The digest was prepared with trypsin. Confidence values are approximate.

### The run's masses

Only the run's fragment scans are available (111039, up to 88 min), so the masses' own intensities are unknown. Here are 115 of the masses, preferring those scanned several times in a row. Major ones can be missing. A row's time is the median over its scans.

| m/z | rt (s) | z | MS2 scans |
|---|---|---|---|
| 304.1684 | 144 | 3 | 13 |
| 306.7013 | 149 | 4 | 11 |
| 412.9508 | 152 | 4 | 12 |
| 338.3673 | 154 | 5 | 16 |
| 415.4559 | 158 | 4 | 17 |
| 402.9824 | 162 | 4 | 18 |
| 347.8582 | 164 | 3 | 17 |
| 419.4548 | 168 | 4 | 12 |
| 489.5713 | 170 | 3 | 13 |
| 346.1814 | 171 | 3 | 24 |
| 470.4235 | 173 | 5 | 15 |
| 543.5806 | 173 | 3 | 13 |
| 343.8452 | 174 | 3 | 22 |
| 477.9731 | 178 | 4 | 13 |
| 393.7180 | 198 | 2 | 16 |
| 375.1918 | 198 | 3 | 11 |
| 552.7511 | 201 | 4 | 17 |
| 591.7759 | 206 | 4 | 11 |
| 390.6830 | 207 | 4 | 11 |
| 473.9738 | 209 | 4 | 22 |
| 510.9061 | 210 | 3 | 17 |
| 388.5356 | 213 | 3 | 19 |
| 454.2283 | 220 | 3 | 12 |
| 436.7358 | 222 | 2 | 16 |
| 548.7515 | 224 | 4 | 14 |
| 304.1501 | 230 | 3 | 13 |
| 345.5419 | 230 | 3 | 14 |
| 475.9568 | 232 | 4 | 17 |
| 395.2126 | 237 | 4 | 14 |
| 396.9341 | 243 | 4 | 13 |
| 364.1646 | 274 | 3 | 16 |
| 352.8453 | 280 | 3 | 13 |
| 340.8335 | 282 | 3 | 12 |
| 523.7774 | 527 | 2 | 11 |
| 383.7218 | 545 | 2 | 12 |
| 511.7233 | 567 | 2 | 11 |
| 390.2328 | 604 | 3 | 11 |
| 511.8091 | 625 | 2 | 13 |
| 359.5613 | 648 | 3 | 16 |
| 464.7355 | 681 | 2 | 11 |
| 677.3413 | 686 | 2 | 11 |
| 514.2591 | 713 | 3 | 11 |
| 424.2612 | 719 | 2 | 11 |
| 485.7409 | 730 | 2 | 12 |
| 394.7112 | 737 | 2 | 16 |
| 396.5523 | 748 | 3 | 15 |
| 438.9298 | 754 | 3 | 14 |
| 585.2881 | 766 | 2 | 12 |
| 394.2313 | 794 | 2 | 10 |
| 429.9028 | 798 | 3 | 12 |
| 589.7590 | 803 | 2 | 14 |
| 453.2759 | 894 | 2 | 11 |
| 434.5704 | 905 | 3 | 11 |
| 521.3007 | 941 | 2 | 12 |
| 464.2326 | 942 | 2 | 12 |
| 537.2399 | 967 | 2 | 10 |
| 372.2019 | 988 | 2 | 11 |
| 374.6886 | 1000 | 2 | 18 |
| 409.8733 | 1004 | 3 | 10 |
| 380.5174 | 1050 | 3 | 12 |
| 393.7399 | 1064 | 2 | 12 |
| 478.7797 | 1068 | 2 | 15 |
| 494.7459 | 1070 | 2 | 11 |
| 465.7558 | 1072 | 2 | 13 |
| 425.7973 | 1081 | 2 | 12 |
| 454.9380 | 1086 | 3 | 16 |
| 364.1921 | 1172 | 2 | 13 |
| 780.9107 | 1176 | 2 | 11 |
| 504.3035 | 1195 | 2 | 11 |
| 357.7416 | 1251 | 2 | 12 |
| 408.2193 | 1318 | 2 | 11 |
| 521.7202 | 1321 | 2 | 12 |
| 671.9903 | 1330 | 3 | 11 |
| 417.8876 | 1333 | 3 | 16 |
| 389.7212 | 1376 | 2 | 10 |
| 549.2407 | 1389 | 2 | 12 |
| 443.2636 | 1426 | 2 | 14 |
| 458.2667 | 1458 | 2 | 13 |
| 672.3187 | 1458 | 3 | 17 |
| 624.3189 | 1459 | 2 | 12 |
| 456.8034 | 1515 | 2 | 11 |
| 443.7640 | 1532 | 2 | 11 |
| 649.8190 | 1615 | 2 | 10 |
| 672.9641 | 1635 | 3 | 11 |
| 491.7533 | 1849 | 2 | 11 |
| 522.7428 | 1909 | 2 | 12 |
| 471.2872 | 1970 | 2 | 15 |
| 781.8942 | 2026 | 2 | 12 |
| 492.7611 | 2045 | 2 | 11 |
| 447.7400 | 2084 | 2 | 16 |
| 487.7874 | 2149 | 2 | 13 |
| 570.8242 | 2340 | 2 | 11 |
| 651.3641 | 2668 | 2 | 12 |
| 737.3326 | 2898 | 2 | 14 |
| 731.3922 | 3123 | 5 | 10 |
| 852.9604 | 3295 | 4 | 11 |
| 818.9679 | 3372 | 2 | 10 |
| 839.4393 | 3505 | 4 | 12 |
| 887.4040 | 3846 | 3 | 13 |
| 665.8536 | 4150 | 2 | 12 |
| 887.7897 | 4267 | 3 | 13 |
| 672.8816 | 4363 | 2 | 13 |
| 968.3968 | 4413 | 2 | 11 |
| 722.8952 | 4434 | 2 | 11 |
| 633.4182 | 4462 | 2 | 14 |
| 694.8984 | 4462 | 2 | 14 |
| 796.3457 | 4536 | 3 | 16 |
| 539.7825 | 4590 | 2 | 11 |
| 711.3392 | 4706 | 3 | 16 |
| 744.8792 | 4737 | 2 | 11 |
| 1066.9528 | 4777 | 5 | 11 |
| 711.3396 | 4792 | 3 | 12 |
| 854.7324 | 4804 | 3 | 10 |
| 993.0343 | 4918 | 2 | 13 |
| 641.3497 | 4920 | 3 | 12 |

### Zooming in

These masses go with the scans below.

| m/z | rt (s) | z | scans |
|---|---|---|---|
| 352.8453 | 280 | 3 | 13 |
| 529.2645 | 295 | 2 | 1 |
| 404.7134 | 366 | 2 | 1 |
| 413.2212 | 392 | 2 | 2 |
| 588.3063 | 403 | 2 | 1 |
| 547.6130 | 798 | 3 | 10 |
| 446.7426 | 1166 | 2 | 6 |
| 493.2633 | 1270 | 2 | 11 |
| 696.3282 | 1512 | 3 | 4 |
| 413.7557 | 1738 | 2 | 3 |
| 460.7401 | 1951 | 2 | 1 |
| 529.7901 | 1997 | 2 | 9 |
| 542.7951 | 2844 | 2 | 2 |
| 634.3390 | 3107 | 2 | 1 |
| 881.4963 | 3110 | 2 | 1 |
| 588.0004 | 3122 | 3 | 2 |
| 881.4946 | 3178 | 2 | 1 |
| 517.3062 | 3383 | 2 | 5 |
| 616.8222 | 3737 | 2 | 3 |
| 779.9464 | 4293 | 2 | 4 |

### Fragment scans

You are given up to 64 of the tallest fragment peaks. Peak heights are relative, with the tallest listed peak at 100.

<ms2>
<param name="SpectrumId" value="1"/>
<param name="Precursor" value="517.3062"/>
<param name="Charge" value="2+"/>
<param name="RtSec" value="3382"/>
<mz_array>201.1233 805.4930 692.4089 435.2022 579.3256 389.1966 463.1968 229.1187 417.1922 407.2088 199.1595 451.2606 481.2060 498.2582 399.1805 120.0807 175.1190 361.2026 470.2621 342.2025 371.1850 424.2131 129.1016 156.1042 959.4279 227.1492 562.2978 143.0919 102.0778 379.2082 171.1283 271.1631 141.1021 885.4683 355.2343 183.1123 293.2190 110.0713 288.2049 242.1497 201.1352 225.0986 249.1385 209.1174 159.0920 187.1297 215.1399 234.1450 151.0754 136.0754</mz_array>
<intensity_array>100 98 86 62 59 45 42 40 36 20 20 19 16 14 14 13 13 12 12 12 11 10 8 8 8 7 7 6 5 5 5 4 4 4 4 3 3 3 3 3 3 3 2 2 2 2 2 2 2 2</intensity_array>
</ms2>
Best match: DILLQYLR
Confidence: high
Other contenders: -
Fragment annotation: 136.0754 immonium Y | 175.1190 y1 | 201.1233 a2 | 229.1187 b2 | 242.1497 internal-LQ | 288.2049 y2 | 342.2025 b3 | 355.2343 internal-LLQ | 562.2978 y4-NH3 | 579.3256 y4 | 692.4089 y5 | 805.4930 y6

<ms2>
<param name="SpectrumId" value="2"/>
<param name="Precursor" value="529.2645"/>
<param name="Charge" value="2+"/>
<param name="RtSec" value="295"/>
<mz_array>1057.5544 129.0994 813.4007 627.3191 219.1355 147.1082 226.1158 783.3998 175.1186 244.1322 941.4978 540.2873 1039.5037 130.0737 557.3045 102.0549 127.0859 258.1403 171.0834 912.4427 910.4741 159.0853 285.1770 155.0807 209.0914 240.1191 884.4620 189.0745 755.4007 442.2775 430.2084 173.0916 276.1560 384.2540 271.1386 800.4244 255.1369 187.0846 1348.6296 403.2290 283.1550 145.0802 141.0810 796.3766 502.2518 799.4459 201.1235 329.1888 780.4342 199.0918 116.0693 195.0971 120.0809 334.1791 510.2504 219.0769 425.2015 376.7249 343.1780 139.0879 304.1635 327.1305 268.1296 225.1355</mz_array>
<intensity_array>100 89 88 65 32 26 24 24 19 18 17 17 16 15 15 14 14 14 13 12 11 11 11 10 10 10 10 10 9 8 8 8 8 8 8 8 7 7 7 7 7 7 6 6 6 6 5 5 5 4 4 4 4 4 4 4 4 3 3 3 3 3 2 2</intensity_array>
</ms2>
Best match: DKWSHVER picked at isotope +1
Confidence: high
Other contenders: -
Fragment annotation: 102.0549 immonium E | 175.1186 y1 | 226.1158 b2-H2O | 244.1322 b2 | 304.1635 y2 | 403.2290 y3 | 430.2084 b3 | 540.2873 y4 | 627.3191 y5 | 796.3766 y6-NH3 | 813.4007 y6 | 941.4978 y7

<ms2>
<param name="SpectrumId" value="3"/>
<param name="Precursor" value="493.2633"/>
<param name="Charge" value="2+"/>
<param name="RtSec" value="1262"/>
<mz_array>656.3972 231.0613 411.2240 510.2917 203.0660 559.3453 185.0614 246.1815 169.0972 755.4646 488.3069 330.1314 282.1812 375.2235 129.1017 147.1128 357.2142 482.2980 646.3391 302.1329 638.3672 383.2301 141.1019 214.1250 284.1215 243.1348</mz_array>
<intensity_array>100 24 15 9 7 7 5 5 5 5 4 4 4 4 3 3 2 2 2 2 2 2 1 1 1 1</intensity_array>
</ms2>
Best match: DDVPAIEVK
Confidence: high
Other contenders: -
Fragment annotation: 129.1017 y1-H2O | 141.1019 internal-PA-CO | 147.1128 y1 | 169.0972 internal-PA | 203.0660 a2 | 231.0613 b2 | 243.1348 internal-IE | 246.1815 y2 | 282.1812 internal-PAI | 302.1329 a3 | 330.1314 b3 | 357.2142 y3-H2O | 375.2235 y3 | 411.2240 internal-PAIE | 488.3069 y4 | 510.2917 internal-PAIEV | 559.3453 y5 | 656.3972 y6 | 755.4646 y7

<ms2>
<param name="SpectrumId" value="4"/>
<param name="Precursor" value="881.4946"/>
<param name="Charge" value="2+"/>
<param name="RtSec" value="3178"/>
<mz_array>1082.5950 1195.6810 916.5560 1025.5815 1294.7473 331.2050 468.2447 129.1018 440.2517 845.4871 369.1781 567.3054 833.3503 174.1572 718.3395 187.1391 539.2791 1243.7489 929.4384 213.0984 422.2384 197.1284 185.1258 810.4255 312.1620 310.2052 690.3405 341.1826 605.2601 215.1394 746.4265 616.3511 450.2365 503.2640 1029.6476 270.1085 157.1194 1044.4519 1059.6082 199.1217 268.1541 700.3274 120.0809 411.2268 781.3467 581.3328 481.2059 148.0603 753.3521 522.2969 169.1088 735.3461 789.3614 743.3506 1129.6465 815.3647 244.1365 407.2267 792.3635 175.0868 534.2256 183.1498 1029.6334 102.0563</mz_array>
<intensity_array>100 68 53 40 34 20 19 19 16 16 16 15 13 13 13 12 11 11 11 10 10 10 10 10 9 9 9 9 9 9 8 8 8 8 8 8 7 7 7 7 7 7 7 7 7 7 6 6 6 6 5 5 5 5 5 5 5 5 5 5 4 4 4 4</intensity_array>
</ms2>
Best match: VGPDVVIGPNVVIGDGVR
Confidence: fairly high
Other contenders: -
Fragment annotation: 129.1018 a2 | 270.1085 internal-GPD | 331.2050 y3 | 341.1826 a4 | 369.1781 b4 | 411.2268 internal-PDVV | 440.2517 a5 | 450.2365 b5-H2O | 468.2447 b5 | 503.2640 y5 | 567.3054 b6 | 581.3328 internal-PDVVIG | 616.3511 y6 | 746.4265 y15-NH3^2+ | 1025.5815 y10 | 1082.5950 y11 | 1129.6465 b12-NH3 | 1195.6810 y12 | 1294.7473 y13

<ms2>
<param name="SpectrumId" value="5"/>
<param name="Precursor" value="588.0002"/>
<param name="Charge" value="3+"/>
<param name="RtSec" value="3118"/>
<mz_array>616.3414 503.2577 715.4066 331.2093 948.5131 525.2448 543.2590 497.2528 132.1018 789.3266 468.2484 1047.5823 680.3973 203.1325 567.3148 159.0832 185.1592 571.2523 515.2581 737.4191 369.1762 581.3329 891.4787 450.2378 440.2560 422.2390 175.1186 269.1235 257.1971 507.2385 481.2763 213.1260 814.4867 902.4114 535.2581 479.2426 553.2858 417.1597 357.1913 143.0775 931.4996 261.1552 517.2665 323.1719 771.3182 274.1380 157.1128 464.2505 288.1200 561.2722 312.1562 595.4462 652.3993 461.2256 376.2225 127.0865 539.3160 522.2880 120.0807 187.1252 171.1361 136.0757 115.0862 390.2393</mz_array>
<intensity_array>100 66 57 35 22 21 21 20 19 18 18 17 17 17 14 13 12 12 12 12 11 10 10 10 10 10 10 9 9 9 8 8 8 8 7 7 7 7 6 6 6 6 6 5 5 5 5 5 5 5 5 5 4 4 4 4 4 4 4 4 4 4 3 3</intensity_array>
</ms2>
Same neutral mass as scan 4, at another charge. Recurring here: scan 4's b4, b5, b6, y3, y5 and y6.
Best match: VGPDVVIGPNVVIGDGVR
Confidence: high
Other contenders: -
Fragment annotation: 175.1186 y1 | 269.1235 internal-GPN | 312.1562 internal-PDV | 331.2093 y3 | 369.1762 b4 | 450.2378 b5-H2O | 468.2484 b5 | 503.2577 y5 | 539.3160 a6 | 567.3148 b6 | 581.3329 internal-PDVVIG | 616.3414 y6 | 652.3993 a7 | 680.3973 b7 | 715.4066 y7 | 737.4191 b8 | 814.4867 y8 | 948.5131 b10 | 1047.5823 b11

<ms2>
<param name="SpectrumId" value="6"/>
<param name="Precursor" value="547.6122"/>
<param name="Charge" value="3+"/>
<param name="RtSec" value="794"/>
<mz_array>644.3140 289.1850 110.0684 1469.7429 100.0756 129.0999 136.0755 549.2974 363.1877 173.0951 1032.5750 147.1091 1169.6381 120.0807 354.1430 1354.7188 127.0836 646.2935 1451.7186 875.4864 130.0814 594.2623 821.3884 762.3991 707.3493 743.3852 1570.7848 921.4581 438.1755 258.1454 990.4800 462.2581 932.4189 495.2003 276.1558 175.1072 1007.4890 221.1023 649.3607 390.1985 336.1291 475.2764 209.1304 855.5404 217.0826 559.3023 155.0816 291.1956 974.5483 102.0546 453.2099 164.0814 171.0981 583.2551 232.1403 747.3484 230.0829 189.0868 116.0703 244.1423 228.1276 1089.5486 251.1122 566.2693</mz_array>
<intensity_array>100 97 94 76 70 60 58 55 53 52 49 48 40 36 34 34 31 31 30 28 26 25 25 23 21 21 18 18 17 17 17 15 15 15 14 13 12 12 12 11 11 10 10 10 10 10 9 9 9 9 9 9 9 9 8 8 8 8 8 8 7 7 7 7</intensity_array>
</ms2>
Best match: none found

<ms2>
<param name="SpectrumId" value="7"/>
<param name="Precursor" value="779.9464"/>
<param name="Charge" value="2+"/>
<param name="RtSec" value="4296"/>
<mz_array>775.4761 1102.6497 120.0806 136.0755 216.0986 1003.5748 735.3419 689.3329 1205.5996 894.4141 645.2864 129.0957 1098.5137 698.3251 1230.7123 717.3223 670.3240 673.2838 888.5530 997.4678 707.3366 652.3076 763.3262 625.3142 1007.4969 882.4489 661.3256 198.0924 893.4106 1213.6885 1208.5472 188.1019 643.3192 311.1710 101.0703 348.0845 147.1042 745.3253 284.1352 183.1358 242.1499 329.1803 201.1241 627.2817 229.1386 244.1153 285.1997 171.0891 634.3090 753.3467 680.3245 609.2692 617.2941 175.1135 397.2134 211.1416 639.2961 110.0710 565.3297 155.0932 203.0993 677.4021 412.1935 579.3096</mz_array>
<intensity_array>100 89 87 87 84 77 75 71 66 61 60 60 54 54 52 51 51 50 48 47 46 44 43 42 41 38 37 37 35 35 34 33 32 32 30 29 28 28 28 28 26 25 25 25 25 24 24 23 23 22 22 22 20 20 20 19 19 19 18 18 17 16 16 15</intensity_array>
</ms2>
Best match: NTLQVDLPLGTIFK
Confidence: high
Other contenders: -
Fragment annotation: 101.0703 immonium Q | 120.0806 immonium F | 188.1019 a2 | 216.0986 b2 | 311.1710 b3-H2O | 329.1803 b3 | 565.3297 y5 | 775.4761 y7 | 888.5530 y8 | 1003.5748 y9 | 1102.6497 y10 | 1213.6885 y11-NH3 | 1230.7123 y11

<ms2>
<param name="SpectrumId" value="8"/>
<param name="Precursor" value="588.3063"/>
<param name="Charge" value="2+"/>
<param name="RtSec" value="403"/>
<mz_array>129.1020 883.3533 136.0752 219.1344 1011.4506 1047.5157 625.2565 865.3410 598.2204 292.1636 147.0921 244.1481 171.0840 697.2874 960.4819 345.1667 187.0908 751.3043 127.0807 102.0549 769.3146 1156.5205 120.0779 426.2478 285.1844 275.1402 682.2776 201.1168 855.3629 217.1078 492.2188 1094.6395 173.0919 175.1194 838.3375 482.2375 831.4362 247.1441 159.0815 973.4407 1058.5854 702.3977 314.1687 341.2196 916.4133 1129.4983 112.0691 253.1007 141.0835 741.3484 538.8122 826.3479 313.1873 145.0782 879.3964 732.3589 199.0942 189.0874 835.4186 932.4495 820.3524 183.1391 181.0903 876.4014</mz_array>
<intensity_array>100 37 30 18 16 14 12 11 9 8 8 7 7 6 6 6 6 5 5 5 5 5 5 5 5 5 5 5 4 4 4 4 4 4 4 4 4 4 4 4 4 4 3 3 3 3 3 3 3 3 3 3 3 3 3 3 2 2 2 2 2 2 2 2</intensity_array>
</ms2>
Best match: KSEELYPGRP
Confidence: fairly high
Other contenders: -
Fragment annotation: 102.0549 immonium E | 136.0752 immonium Y | 426.2478 y4 | 702.3977 y6 | 732.3589 b6-H2O | 831.4362 y7 | 960.4819 y8 | 1047.5157 y9

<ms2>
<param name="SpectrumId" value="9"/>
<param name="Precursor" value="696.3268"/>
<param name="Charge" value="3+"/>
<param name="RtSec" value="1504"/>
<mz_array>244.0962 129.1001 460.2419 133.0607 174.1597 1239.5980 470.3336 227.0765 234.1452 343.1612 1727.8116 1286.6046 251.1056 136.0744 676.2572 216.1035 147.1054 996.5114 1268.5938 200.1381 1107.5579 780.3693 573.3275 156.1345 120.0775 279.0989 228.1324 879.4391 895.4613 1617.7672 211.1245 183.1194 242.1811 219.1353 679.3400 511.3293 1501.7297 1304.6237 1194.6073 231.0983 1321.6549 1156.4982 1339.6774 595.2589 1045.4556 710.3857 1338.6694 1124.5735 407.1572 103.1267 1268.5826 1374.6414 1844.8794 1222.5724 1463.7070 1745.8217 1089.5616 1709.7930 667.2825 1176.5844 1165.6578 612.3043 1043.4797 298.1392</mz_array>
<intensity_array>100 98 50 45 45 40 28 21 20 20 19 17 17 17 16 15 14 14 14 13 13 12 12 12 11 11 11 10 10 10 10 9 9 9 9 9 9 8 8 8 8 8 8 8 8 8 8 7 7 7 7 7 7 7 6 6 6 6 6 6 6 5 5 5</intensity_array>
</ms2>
Best match: DQVQDYVDQTNAHLPESK
Confidence: high
Other contenders: -
Fragment annotation: 136.0744 immonium Y | 234.1452 y2 | 244.0962 b2 | 343.1612 b3 | 407.1572 internal-QDY | 460.2419 y4 | 573.3275 y5 | 710.3857 y6 | 895.4613 y8 | 996.5114 y9 | 1124.5735 y10 | 1222.5724 y11-NH3 | 1239.5980 y11 | 1338.6694 y12 | 1339.6774 y12 isotope | 1501.7297 y13

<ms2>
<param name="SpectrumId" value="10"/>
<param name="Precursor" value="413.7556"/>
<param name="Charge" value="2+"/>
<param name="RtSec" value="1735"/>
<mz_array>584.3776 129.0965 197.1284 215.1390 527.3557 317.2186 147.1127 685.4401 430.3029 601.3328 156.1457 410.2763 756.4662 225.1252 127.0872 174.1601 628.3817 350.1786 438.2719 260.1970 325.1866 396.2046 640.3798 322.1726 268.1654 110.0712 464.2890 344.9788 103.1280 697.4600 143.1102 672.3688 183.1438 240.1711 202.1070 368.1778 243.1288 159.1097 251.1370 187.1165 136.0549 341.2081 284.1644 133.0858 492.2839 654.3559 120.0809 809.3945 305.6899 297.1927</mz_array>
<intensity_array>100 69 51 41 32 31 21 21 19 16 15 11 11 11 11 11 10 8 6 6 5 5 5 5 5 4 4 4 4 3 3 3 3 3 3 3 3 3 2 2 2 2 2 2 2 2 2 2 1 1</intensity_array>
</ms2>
Best match: EIGPLGIK
Confidence: high
Other contenders: -
Fragment annotation: 147.1127 y1 | 215.1390 a2 | 225.1252 b2-H2O | 260.1970 y2 | 268.1654 internal-IGP | 317.2186 y3 | 325.1866 internal-GPLG | 430.3029 y4 | 492.2839 b5-H2O | 527.3557 y5 | 584.3776 y6 | 697.4600 y7

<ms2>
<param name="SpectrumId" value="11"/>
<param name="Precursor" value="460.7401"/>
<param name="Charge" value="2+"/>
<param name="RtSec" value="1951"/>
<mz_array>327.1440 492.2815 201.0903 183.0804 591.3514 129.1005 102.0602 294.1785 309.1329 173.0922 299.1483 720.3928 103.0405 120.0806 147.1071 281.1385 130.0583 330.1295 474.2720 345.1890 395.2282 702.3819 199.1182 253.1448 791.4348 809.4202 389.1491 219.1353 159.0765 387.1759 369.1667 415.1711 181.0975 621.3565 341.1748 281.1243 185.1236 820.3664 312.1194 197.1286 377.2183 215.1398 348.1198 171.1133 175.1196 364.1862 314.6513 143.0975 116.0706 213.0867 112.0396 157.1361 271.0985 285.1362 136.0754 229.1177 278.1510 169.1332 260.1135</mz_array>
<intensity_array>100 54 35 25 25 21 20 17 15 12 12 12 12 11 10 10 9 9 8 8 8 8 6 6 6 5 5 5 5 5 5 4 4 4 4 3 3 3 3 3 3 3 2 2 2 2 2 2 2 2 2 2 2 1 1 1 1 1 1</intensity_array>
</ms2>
Best match: (+42.01)-SAEVPTFK
Confidence: high
Other contenders: -
Fragment annotation: 120.0806 immonium F | 129.1005 y1-H2O | 173.0922 a2 | 201.0903 b2 | 294.1785 y2 | 312.1194 b3-H2O | 330.1295 b3 | 377.2183 y3-H2O | 395.2282 y3 | 474.2720 y4-H2O | 492.2815 y4 | 591.3514 y5 | 702.3819 y6-H2O | 720.3928 y6 | 791.4348 y7

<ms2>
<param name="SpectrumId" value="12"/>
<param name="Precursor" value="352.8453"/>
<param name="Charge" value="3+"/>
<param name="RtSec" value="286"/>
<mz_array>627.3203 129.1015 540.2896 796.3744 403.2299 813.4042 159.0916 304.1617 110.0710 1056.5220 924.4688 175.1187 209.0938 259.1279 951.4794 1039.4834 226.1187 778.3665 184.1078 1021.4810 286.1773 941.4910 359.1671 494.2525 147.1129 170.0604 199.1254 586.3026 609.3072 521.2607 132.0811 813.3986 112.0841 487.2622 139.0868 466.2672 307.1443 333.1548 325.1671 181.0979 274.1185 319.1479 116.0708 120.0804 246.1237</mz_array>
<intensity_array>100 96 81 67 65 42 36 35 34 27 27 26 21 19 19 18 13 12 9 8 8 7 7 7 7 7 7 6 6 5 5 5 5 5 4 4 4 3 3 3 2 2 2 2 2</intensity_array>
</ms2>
Best match: DKWSHVER
Confidence: high
Other contenders: -
Fragment annotation: 110.0710 immonium H | 159.0916 immonium W | 175.1187 y1 | 226.1187 b2-H2O | 246.1237 internal-WS-CO | 274.1185 internal-WS | 304.1617 y2 | 403.2299 y3 | 540.2896 y4 | 609.3072 y5-H2O | 627.3203 y5 | 796.3744 y6-NH3 | 813.3986 y6 | 924.4688 y7-NH3 | 941.4910 y7 | 1056.5220 precursor

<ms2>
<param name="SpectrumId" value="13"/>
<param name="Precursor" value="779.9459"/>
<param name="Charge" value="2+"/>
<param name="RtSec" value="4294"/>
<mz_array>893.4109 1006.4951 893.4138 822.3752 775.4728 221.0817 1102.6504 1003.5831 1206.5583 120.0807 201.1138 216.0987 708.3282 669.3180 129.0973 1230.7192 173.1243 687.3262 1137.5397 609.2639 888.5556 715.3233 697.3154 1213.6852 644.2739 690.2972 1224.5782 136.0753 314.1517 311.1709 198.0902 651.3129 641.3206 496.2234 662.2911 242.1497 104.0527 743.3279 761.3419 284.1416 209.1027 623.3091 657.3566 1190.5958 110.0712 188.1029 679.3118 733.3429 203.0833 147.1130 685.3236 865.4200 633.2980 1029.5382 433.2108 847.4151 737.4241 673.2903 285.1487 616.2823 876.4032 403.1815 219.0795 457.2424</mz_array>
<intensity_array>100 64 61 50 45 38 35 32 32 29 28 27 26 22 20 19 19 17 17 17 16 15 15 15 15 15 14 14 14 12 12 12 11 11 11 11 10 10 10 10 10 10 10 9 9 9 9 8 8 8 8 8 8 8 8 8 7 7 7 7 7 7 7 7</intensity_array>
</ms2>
Same precursor as scan 7 and at about the same time. The peaks in common include that scan's b2, y7, y8, y9, y10 and y11.
Best match: NTLQVDLPLGTIFK
Confidence: high
Other contenders: -
Fragment annotation: 120.0807 immonium F | 147.1130 y1 | 188.1029 a2 | 198.0902 b2-H2O | 216.0987 b2 | 311.1709 b3-H2O | 457.2424 b4 | 775.4728 y7 | 888.5556 y8 | 1003.5831 y9 | 1102.6504 y10 | 1213.6852 y11-NH3 | 1230.7192 y11

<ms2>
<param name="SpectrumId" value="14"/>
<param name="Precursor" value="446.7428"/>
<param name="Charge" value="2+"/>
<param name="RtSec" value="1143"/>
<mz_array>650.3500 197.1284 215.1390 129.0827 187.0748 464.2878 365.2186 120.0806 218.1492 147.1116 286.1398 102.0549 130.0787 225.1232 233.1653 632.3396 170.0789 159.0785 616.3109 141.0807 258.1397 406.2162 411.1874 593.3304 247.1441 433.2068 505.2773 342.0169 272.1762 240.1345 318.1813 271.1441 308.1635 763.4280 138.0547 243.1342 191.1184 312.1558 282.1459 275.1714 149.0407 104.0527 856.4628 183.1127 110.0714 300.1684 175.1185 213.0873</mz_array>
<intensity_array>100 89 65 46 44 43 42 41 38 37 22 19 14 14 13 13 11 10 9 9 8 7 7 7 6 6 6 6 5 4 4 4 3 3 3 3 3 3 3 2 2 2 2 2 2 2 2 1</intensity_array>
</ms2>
Best match: EIGEVFAK
Confidence: high
Other contenders: -
Fragment annotation: 102.0549 a1 | 120.0806 immonium F | 147.1116 y1 | 215.1390 a2 | 218.1492 y2 | 225.1232 b2-H2O | 243.1342 b2 | 247.1441 internal-VF | 282.1459 b3-H2O | 286.1398 internal-GEV | 318.1813 internal-VFA | 365.2186 y3 | 411.1874 b4-H2O | 433.2068 internal-GEVF | 464.2878 y4 | 593.3304 y5 | 632.3396 y6-H2O | 650.3500 y6 | 763.4280 y7

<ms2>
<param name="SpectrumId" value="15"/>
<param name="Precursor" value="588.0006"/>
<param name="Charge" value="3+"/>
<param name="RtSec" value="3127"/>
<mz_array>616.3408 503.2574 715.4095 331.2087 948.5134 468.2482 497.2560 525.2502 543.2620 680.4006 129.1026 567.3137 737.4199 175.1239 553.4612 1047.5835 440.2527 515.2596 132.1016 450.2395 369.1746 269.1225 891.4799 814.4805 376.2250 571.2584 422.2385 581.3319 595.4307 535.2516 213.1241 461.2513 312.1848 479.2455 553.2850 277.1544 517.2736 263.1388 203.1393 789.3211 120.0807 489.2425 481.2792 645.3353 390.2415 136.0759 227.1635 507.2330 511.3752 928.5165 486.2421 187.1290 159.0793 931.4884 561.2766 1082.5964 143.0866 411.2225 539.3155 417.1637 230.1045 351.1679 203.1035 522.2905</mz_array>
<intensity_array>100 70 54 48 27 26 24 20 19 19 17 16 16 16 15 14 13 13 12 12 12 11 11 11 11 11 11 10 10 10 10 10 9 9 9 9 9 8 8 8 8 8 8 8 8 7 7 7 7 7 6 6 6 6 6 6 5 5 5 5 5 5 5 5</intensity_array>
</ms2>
Same precursor as scan 5 and at about the same time. The peaks in common include that scan's b8, b10, b11, y3, y5, y6, y7 and y8.
Best match: VGPDVVIGPNVVIGDGVR
Confidence: high
Other contenders: -
Fragment annotation: 129.1026 a2 | 269.1225 internal-GPN | 331.2087 y3 | 351.1679 b4-H2O | 369.1746 b4 | 411.2225 internal-PDVV | 440.2527 a5 | 450.2395 b5-H2O | 468.2482 b5 | 503.2574 y5 | 539.3155 a6 | 567.3137 b6 | 581.3319 internal-PDVVIG | 616.3408 y6 | 680.4006 b7 | 715.4095 y7 | 737.4199 b8 | 814.4805 y8 | 928.5165 y9 | 931.4884 b10-NH3 | 948.5134 b10 | 1047.5835 b11 | 1082.5964 y11

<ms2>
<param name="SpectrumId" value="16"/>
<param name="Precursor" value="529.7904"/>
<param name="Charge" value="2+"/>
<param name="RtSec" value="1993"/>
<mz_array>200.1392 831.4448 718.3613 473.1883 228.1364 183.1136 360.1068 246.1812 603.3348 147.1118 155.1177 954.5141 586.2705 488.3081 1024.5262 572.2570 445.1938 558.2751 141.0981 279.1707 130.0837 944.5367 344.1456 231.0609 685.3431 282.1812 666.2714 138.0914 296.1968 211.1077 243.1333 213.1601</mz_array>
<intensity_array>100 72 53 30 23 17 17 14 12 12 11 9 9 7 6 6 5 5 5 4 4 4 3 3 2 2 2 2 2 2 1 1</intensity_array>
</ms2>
Best match: NLIDDEIVK
Confidence: high
Other contenders: -
Fragment annotation: 147.1118 y1 | 200.1392 a2 | 211.1077 b2-NH3 | 213.1601 internal-IV | 228.1364 b2 | 231.0609 internal-DD | 243.1333 internal-EI | 246.1812 y2 | 344.1456 internal-IDD | 360.1068 internal-DDE | 473.1883 internal-IDDE | 488.3081 y4 | 603.3348 y5 | 718.3613 y6 | 831.4448 y7 | 944.5367 y8

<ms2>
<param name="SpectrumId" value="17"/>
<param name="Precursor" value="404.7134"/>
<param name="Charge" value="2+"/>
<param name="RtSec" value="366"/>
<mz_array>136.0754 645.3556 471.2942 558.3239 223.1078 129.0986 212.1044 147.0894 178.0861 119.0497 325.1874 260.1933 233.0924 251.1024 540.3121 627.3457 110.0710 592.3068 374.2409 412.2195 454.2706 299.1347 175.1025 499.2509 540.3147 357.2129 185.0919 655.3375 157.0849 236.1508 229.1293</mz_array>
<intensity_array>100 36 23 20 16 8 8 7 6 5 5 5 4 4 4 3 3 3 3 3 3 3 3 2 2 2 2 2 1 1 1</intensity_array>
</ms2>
Best match: YSSPNLK
Confidence: high
Other contenders: -
Fragment annotation: 136.0754 immonium Y | 185.0919 internal-SP | 212.1044 internal-PN | 223.1078 a2 | 233.0924 b2-H2O | 236.1508 y4^2+ | 251.1024 b2 | 260.1933 y2 | 299.1347 internal-SPN | 325.1874 internal-PNL | 357.2129 y3-NH3 | 374.2409 y3 | 412.2195 internal-SPNL | 454.2706 y4-NH3 | 471.2942 y4 | 540.3147 y5-H2O | 558.3239 y5 | 627.3457 y6-H2O | 645.3556 y6

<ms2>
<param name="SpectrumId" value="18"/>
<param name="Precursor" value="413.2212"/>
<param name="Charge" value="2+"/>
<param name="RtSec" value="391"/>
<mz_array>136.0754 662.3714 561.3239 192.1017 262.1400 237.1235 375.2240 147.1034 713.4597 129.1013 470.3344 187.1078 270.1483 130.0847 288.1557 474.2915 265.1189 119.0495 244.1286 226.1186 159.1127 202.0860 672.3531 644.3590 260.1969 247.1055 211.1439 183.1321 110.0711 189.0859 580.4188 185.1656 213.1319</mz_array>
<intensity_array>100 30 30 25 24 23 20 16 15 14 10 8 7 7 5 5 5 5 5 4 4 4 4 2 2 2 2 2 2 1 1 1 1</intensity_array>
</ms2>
Best match: YTSVIDK
Confidence: high
Other contenders: -
Fragment annotation: 129.1013 y1-H2O | 130.0847 y1-NH3 | 136.0754 immonium Y | 159.1127 internal-SV-CO | 187.1078 internal-SV | 189.0859 internal-TS | 237.1235 a2 | 244.1286 y2-H2O | 247.1055 b2-H2O | 262.1400 y2 | 265.1189 b2 | 288.1557 internal-TSV | 375.2240 y3 | 474.2915 y4 | 561.3239 y5 | 644.3590 y6-H2O | 662.3714 y6

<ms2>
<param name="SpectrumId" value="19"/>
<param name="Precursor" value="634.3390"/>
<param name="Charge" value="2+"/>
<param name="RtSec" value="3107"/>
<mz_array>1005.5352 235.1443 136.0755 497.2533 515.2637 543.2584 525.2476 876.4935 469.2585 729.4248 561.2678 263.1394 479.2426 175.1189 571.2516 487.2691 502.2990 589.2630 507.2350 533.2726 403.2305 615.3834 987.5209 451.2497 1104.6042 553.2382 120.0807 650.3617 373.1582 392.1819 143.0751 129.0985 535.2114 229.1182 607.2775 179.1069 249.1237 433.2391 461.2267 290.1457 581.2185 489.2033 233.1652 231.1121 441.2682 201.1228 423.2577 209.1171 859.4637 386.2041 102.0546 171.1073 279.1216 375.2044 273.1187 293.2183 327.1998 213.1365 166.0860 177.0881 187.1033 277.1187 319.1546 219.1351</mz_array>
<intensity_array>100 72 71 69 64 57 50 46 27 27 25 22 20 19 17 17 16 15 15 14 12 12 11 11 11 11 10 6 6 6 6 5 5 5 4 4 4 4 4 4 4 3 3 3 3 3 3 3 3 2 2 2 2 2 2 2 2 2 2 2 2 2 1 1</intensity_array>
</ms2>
Best match: YVEFNLVLDR
Confidence: high
Other contenders: -
Fragment annotation: 102.0546 immonium E | 120.0807 immonium F | 136.0755 immonium Y | 175.1189 y1 | 201.1228 internal-VE-CO | 229.1182 internal-VE | 235.1443 a2 | 249.1237 internal-EF-CO | 263.1394 b2 | 273.1187 y2-NH3 | 277.1187 internal-EF | 290.1457 y2 | 327.1998 internal-NLV | 375.2044 internal-FNL | 386.2041 y3-NH3 | 392.1819 b3 | 403.2305 y3 | 441.2682 internal-LVLD | 502.2990 y4 | 615.3834 y5 | 729.4248 y6 | 859.4637 y7-NH3 | 876.4935 y7 | 987.5209 y8-H2O | 1005.5352 y8 | 1104.6042 y9

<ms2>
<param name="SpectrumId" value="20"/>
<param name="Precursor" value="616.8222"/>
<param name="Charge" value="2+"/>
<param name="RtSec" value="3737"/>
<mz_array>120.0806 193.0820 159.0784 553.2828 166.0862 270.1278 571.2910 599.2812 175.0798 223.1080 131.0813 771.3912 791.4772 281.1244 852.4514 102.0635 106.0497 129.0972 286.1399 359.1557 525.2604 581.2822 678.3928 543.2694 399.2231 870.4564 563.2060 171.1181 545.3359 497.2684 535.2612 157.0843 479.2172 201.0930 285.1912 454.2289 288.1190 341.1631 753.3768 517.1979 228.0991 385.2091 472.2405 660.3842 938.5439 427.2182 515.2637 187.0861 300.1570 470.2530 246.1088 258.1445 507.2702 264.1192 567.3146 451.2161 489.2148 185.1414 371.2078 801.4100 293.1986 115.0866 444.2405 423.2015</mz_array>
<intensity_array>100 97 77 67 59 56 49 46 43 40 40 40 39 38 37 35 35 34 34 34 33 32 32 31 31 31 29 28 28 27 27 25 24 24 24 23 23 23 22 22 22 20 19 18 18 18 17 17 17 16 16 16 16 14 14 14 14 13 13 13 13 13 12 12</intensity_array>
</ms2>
Best match: GTEALLDAVVASS
Confidence: high
Other contenders: -
Fragment annotation: 106.0497 y1 | 131.0813 a2 | 159.0784 b2 | 193.0820 y2 | 246.1088 y3-H2O | 258.1445 internal-VAS | 264.1192 y3 | 286.1399 internal-DAV | 288.1190 b3 | 300.1570 internal-LDA | 359.1557 b4 | 385.2091 internal-DAVV | 399.2231 internal-LDAV | 444.2405 y5-H2O | 454.2289 b5-H2O | 472.2405 b5 | 567.3146 b6-H2O | 753.3768 b8-H2O | 771.3912 b8 | 852.4514 b9-H2O | 870.4564 b9

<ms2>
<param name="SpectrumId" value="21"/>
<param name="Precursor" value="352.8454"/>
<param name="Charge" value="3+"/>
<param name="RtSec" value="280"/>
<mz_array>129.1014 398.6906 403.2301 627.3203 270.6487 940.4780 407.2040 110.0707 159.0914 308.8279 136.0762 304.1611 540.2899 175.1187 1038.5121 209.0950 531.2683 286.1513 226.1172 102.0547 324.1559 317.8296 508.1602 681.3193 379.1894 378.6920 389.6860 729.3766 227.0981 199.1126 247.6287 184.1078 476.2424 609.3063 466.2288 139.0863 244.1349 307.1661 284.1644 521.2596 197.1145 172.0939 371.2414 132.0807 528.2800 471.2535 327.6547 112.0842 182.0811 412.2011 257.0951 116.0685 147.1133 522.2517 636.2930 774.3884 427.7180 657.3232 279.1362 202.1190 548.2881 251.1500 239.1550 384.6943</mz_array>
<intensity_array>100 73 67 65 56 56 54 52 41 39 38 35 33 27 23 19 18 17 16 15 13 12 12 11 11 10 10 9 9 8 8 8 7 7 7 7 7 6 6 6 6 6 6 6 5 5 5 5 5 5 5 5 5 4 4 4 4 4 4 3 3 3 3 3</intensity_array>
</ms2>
The same precursor as scan 12 and at about the same time. Shared peaks include scan 12's y1, y2, y3, y4 and y5.
Best match: DKWSHVER
Confidence: high
Other contenders: -
Fragment annotation: 102.0547 immonium E | 110.0707 immonium H | 159.0914 immonium W | 175.1187 y1 | 202.1190 y3^2+ | 226.1172 b2-H2O | 270.6487 y4^2+ | 286.1513 y2-H2O | 304.1611 y2 | 327.6547 b5^2+ | 398.6906 y6-NH3^2+ | 403.2301 y3 | 407.2040 y6^2+ | 412.2011 b3-H2O | 471.2535 y7^2+ | 540.2899 y4 | 609.3063 y5-H2O | 627.3203 y5 | 636.2930 b5-H2O

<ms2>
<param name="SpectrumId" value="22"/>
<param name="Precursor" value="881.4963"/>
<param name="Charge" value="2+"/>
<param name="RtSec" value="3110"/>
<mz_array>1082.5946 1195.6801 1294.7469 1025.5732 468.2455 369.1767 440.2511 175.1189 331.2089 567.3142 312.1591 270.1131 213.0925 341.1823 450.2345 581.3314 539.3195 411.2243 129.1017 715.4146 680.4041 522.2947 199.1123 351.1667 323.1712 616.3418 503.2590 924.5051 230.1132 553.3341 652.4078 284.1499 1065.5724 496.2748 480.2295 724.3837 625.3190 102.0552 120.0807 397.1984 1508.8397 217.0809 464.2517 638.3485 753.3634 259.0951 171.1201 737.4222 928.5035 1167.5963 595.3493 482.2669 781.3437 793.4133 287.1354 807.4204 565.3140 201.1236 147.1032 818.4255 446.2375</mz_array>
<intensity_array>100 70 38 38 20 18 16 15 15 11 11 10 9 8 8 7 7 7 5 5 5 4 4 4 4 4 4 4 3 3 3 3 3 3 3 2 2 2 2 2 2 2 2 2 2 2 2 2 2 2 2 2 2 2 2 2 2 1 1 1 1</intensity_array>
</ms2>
The same neutral mass as scan 5, in a different charge state and at about the same time. Shared peaks include scan 5's b6, b7, b8, y1, y3, y5, y6 and y7.
Best match: VGPDVVIGPNVVIGDGVR
Confidence: high
Other contenders: -
Fragment annotation: 129.1017 a2 | 175.1189 y1 | 331.2089 y3 | 341.1823 a4 | 351.1667 b4-H2O | 369.1767 b4 | 411.2243 internal-PDVV | 440.2511 a5 | 446.2375 y4 | 450.2345 b5-H2O | 468.2455 b5 | 503.2590 y5 | 539.3195 a6 | 567.3142 b6 | 581.3314 internal-PDVVIG | 616.3418 y6 | 652.4078 a7 | 680.4041 b7 | 715.4146 y7 | 737.4222 b8 | 1025.5732 y10 | 1065.5724 y11-NH3 | 1082.5946 y11 | 1195.6801 y12 | 1294.7469 y13 | 1508.8397 y15

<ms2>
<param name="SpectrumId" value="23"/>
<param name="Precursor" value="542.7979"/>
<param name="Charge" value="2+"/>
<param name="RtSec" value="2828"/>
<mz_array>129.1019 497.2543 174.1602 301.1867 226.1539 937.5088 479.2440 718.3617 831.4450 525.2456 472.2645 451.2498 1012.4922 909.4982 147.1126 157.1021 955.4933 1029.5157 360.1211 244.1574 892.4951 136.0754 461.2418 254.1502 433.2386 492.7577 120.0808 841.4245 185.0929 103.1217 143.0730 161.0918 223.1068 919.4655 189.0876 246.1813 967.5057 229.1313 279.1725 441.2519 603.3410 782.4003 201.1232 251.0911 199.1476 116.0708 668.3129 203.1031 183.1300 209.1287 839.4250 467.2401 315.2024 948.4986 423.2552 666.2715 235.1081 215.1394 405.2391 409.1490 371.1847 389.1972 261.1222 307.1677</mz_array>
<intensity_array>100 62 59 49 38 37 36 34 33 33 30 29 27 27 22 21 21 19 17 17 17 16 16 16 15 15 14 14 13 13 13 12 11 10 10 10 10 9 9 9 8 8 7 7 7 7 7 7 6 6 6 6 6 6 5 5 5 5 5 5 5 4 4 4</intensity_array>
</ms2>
Against scan 16, the neutral mass is about 26.02 Da heavier. Recurring here: scan 16's y1, y2, y5, y6 and y7. Moved by the same mass: that scan's b2 to 254.1502.
Best match: (+26.02)-NLIDDEIVK
Confidence: medium
Other contenders: -
Fragment annotation: 129.1019 y1-H2O | 147.1126 y1 | 226.1539 a2 | 246.1813 y2 | 254.1502 b2 | 603.3410 y5 | 718.3617 y6 | 831.4450 y7

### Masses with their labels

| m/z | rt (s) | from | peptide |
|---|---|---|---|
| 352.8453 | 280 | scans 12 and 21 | DKWSHVER |
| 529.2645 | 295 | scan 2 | DKWSHVER picked at isotope +1 |
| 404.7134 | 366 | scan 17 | YSSPNLK |
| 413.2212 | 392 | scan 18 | YTSVIDK |
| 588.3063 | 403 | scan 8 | KSEELYPGRP |
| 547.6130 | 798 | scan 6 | unlabelled |
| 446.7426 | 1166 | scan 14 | EIGEVFAK |
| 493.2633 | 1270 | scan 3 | DDVPAIEVK |
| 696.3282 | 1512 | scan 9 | DQVQDYVDQTNAHLPESK |
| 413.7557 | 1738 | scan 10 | EIGPLGIK |
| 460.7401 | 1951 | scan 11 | (+42.01)-SAEVPTFK |
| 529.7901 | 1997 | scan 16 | NLIDDEIVK |
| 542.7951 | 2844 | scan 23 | (+26.02)-NLIDDEIVK (uncertain) |
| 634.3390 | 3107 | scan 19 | YVEFNLVLDR |
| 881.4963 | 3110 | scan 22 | VGPDVVIGPNVVIGDGVR |
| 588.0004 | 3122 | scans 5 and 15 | VGPDVVIGPNVVIGDGVR |
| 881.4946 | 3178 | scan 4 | VGPDVVIGPNVVIGDGVR |
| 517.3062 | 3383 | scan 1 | DILLQYLR |
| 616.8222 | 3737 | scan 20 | GTEALLDAVVASS |
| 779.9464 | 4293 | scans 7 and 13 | NTLQVDLPLGTIFK |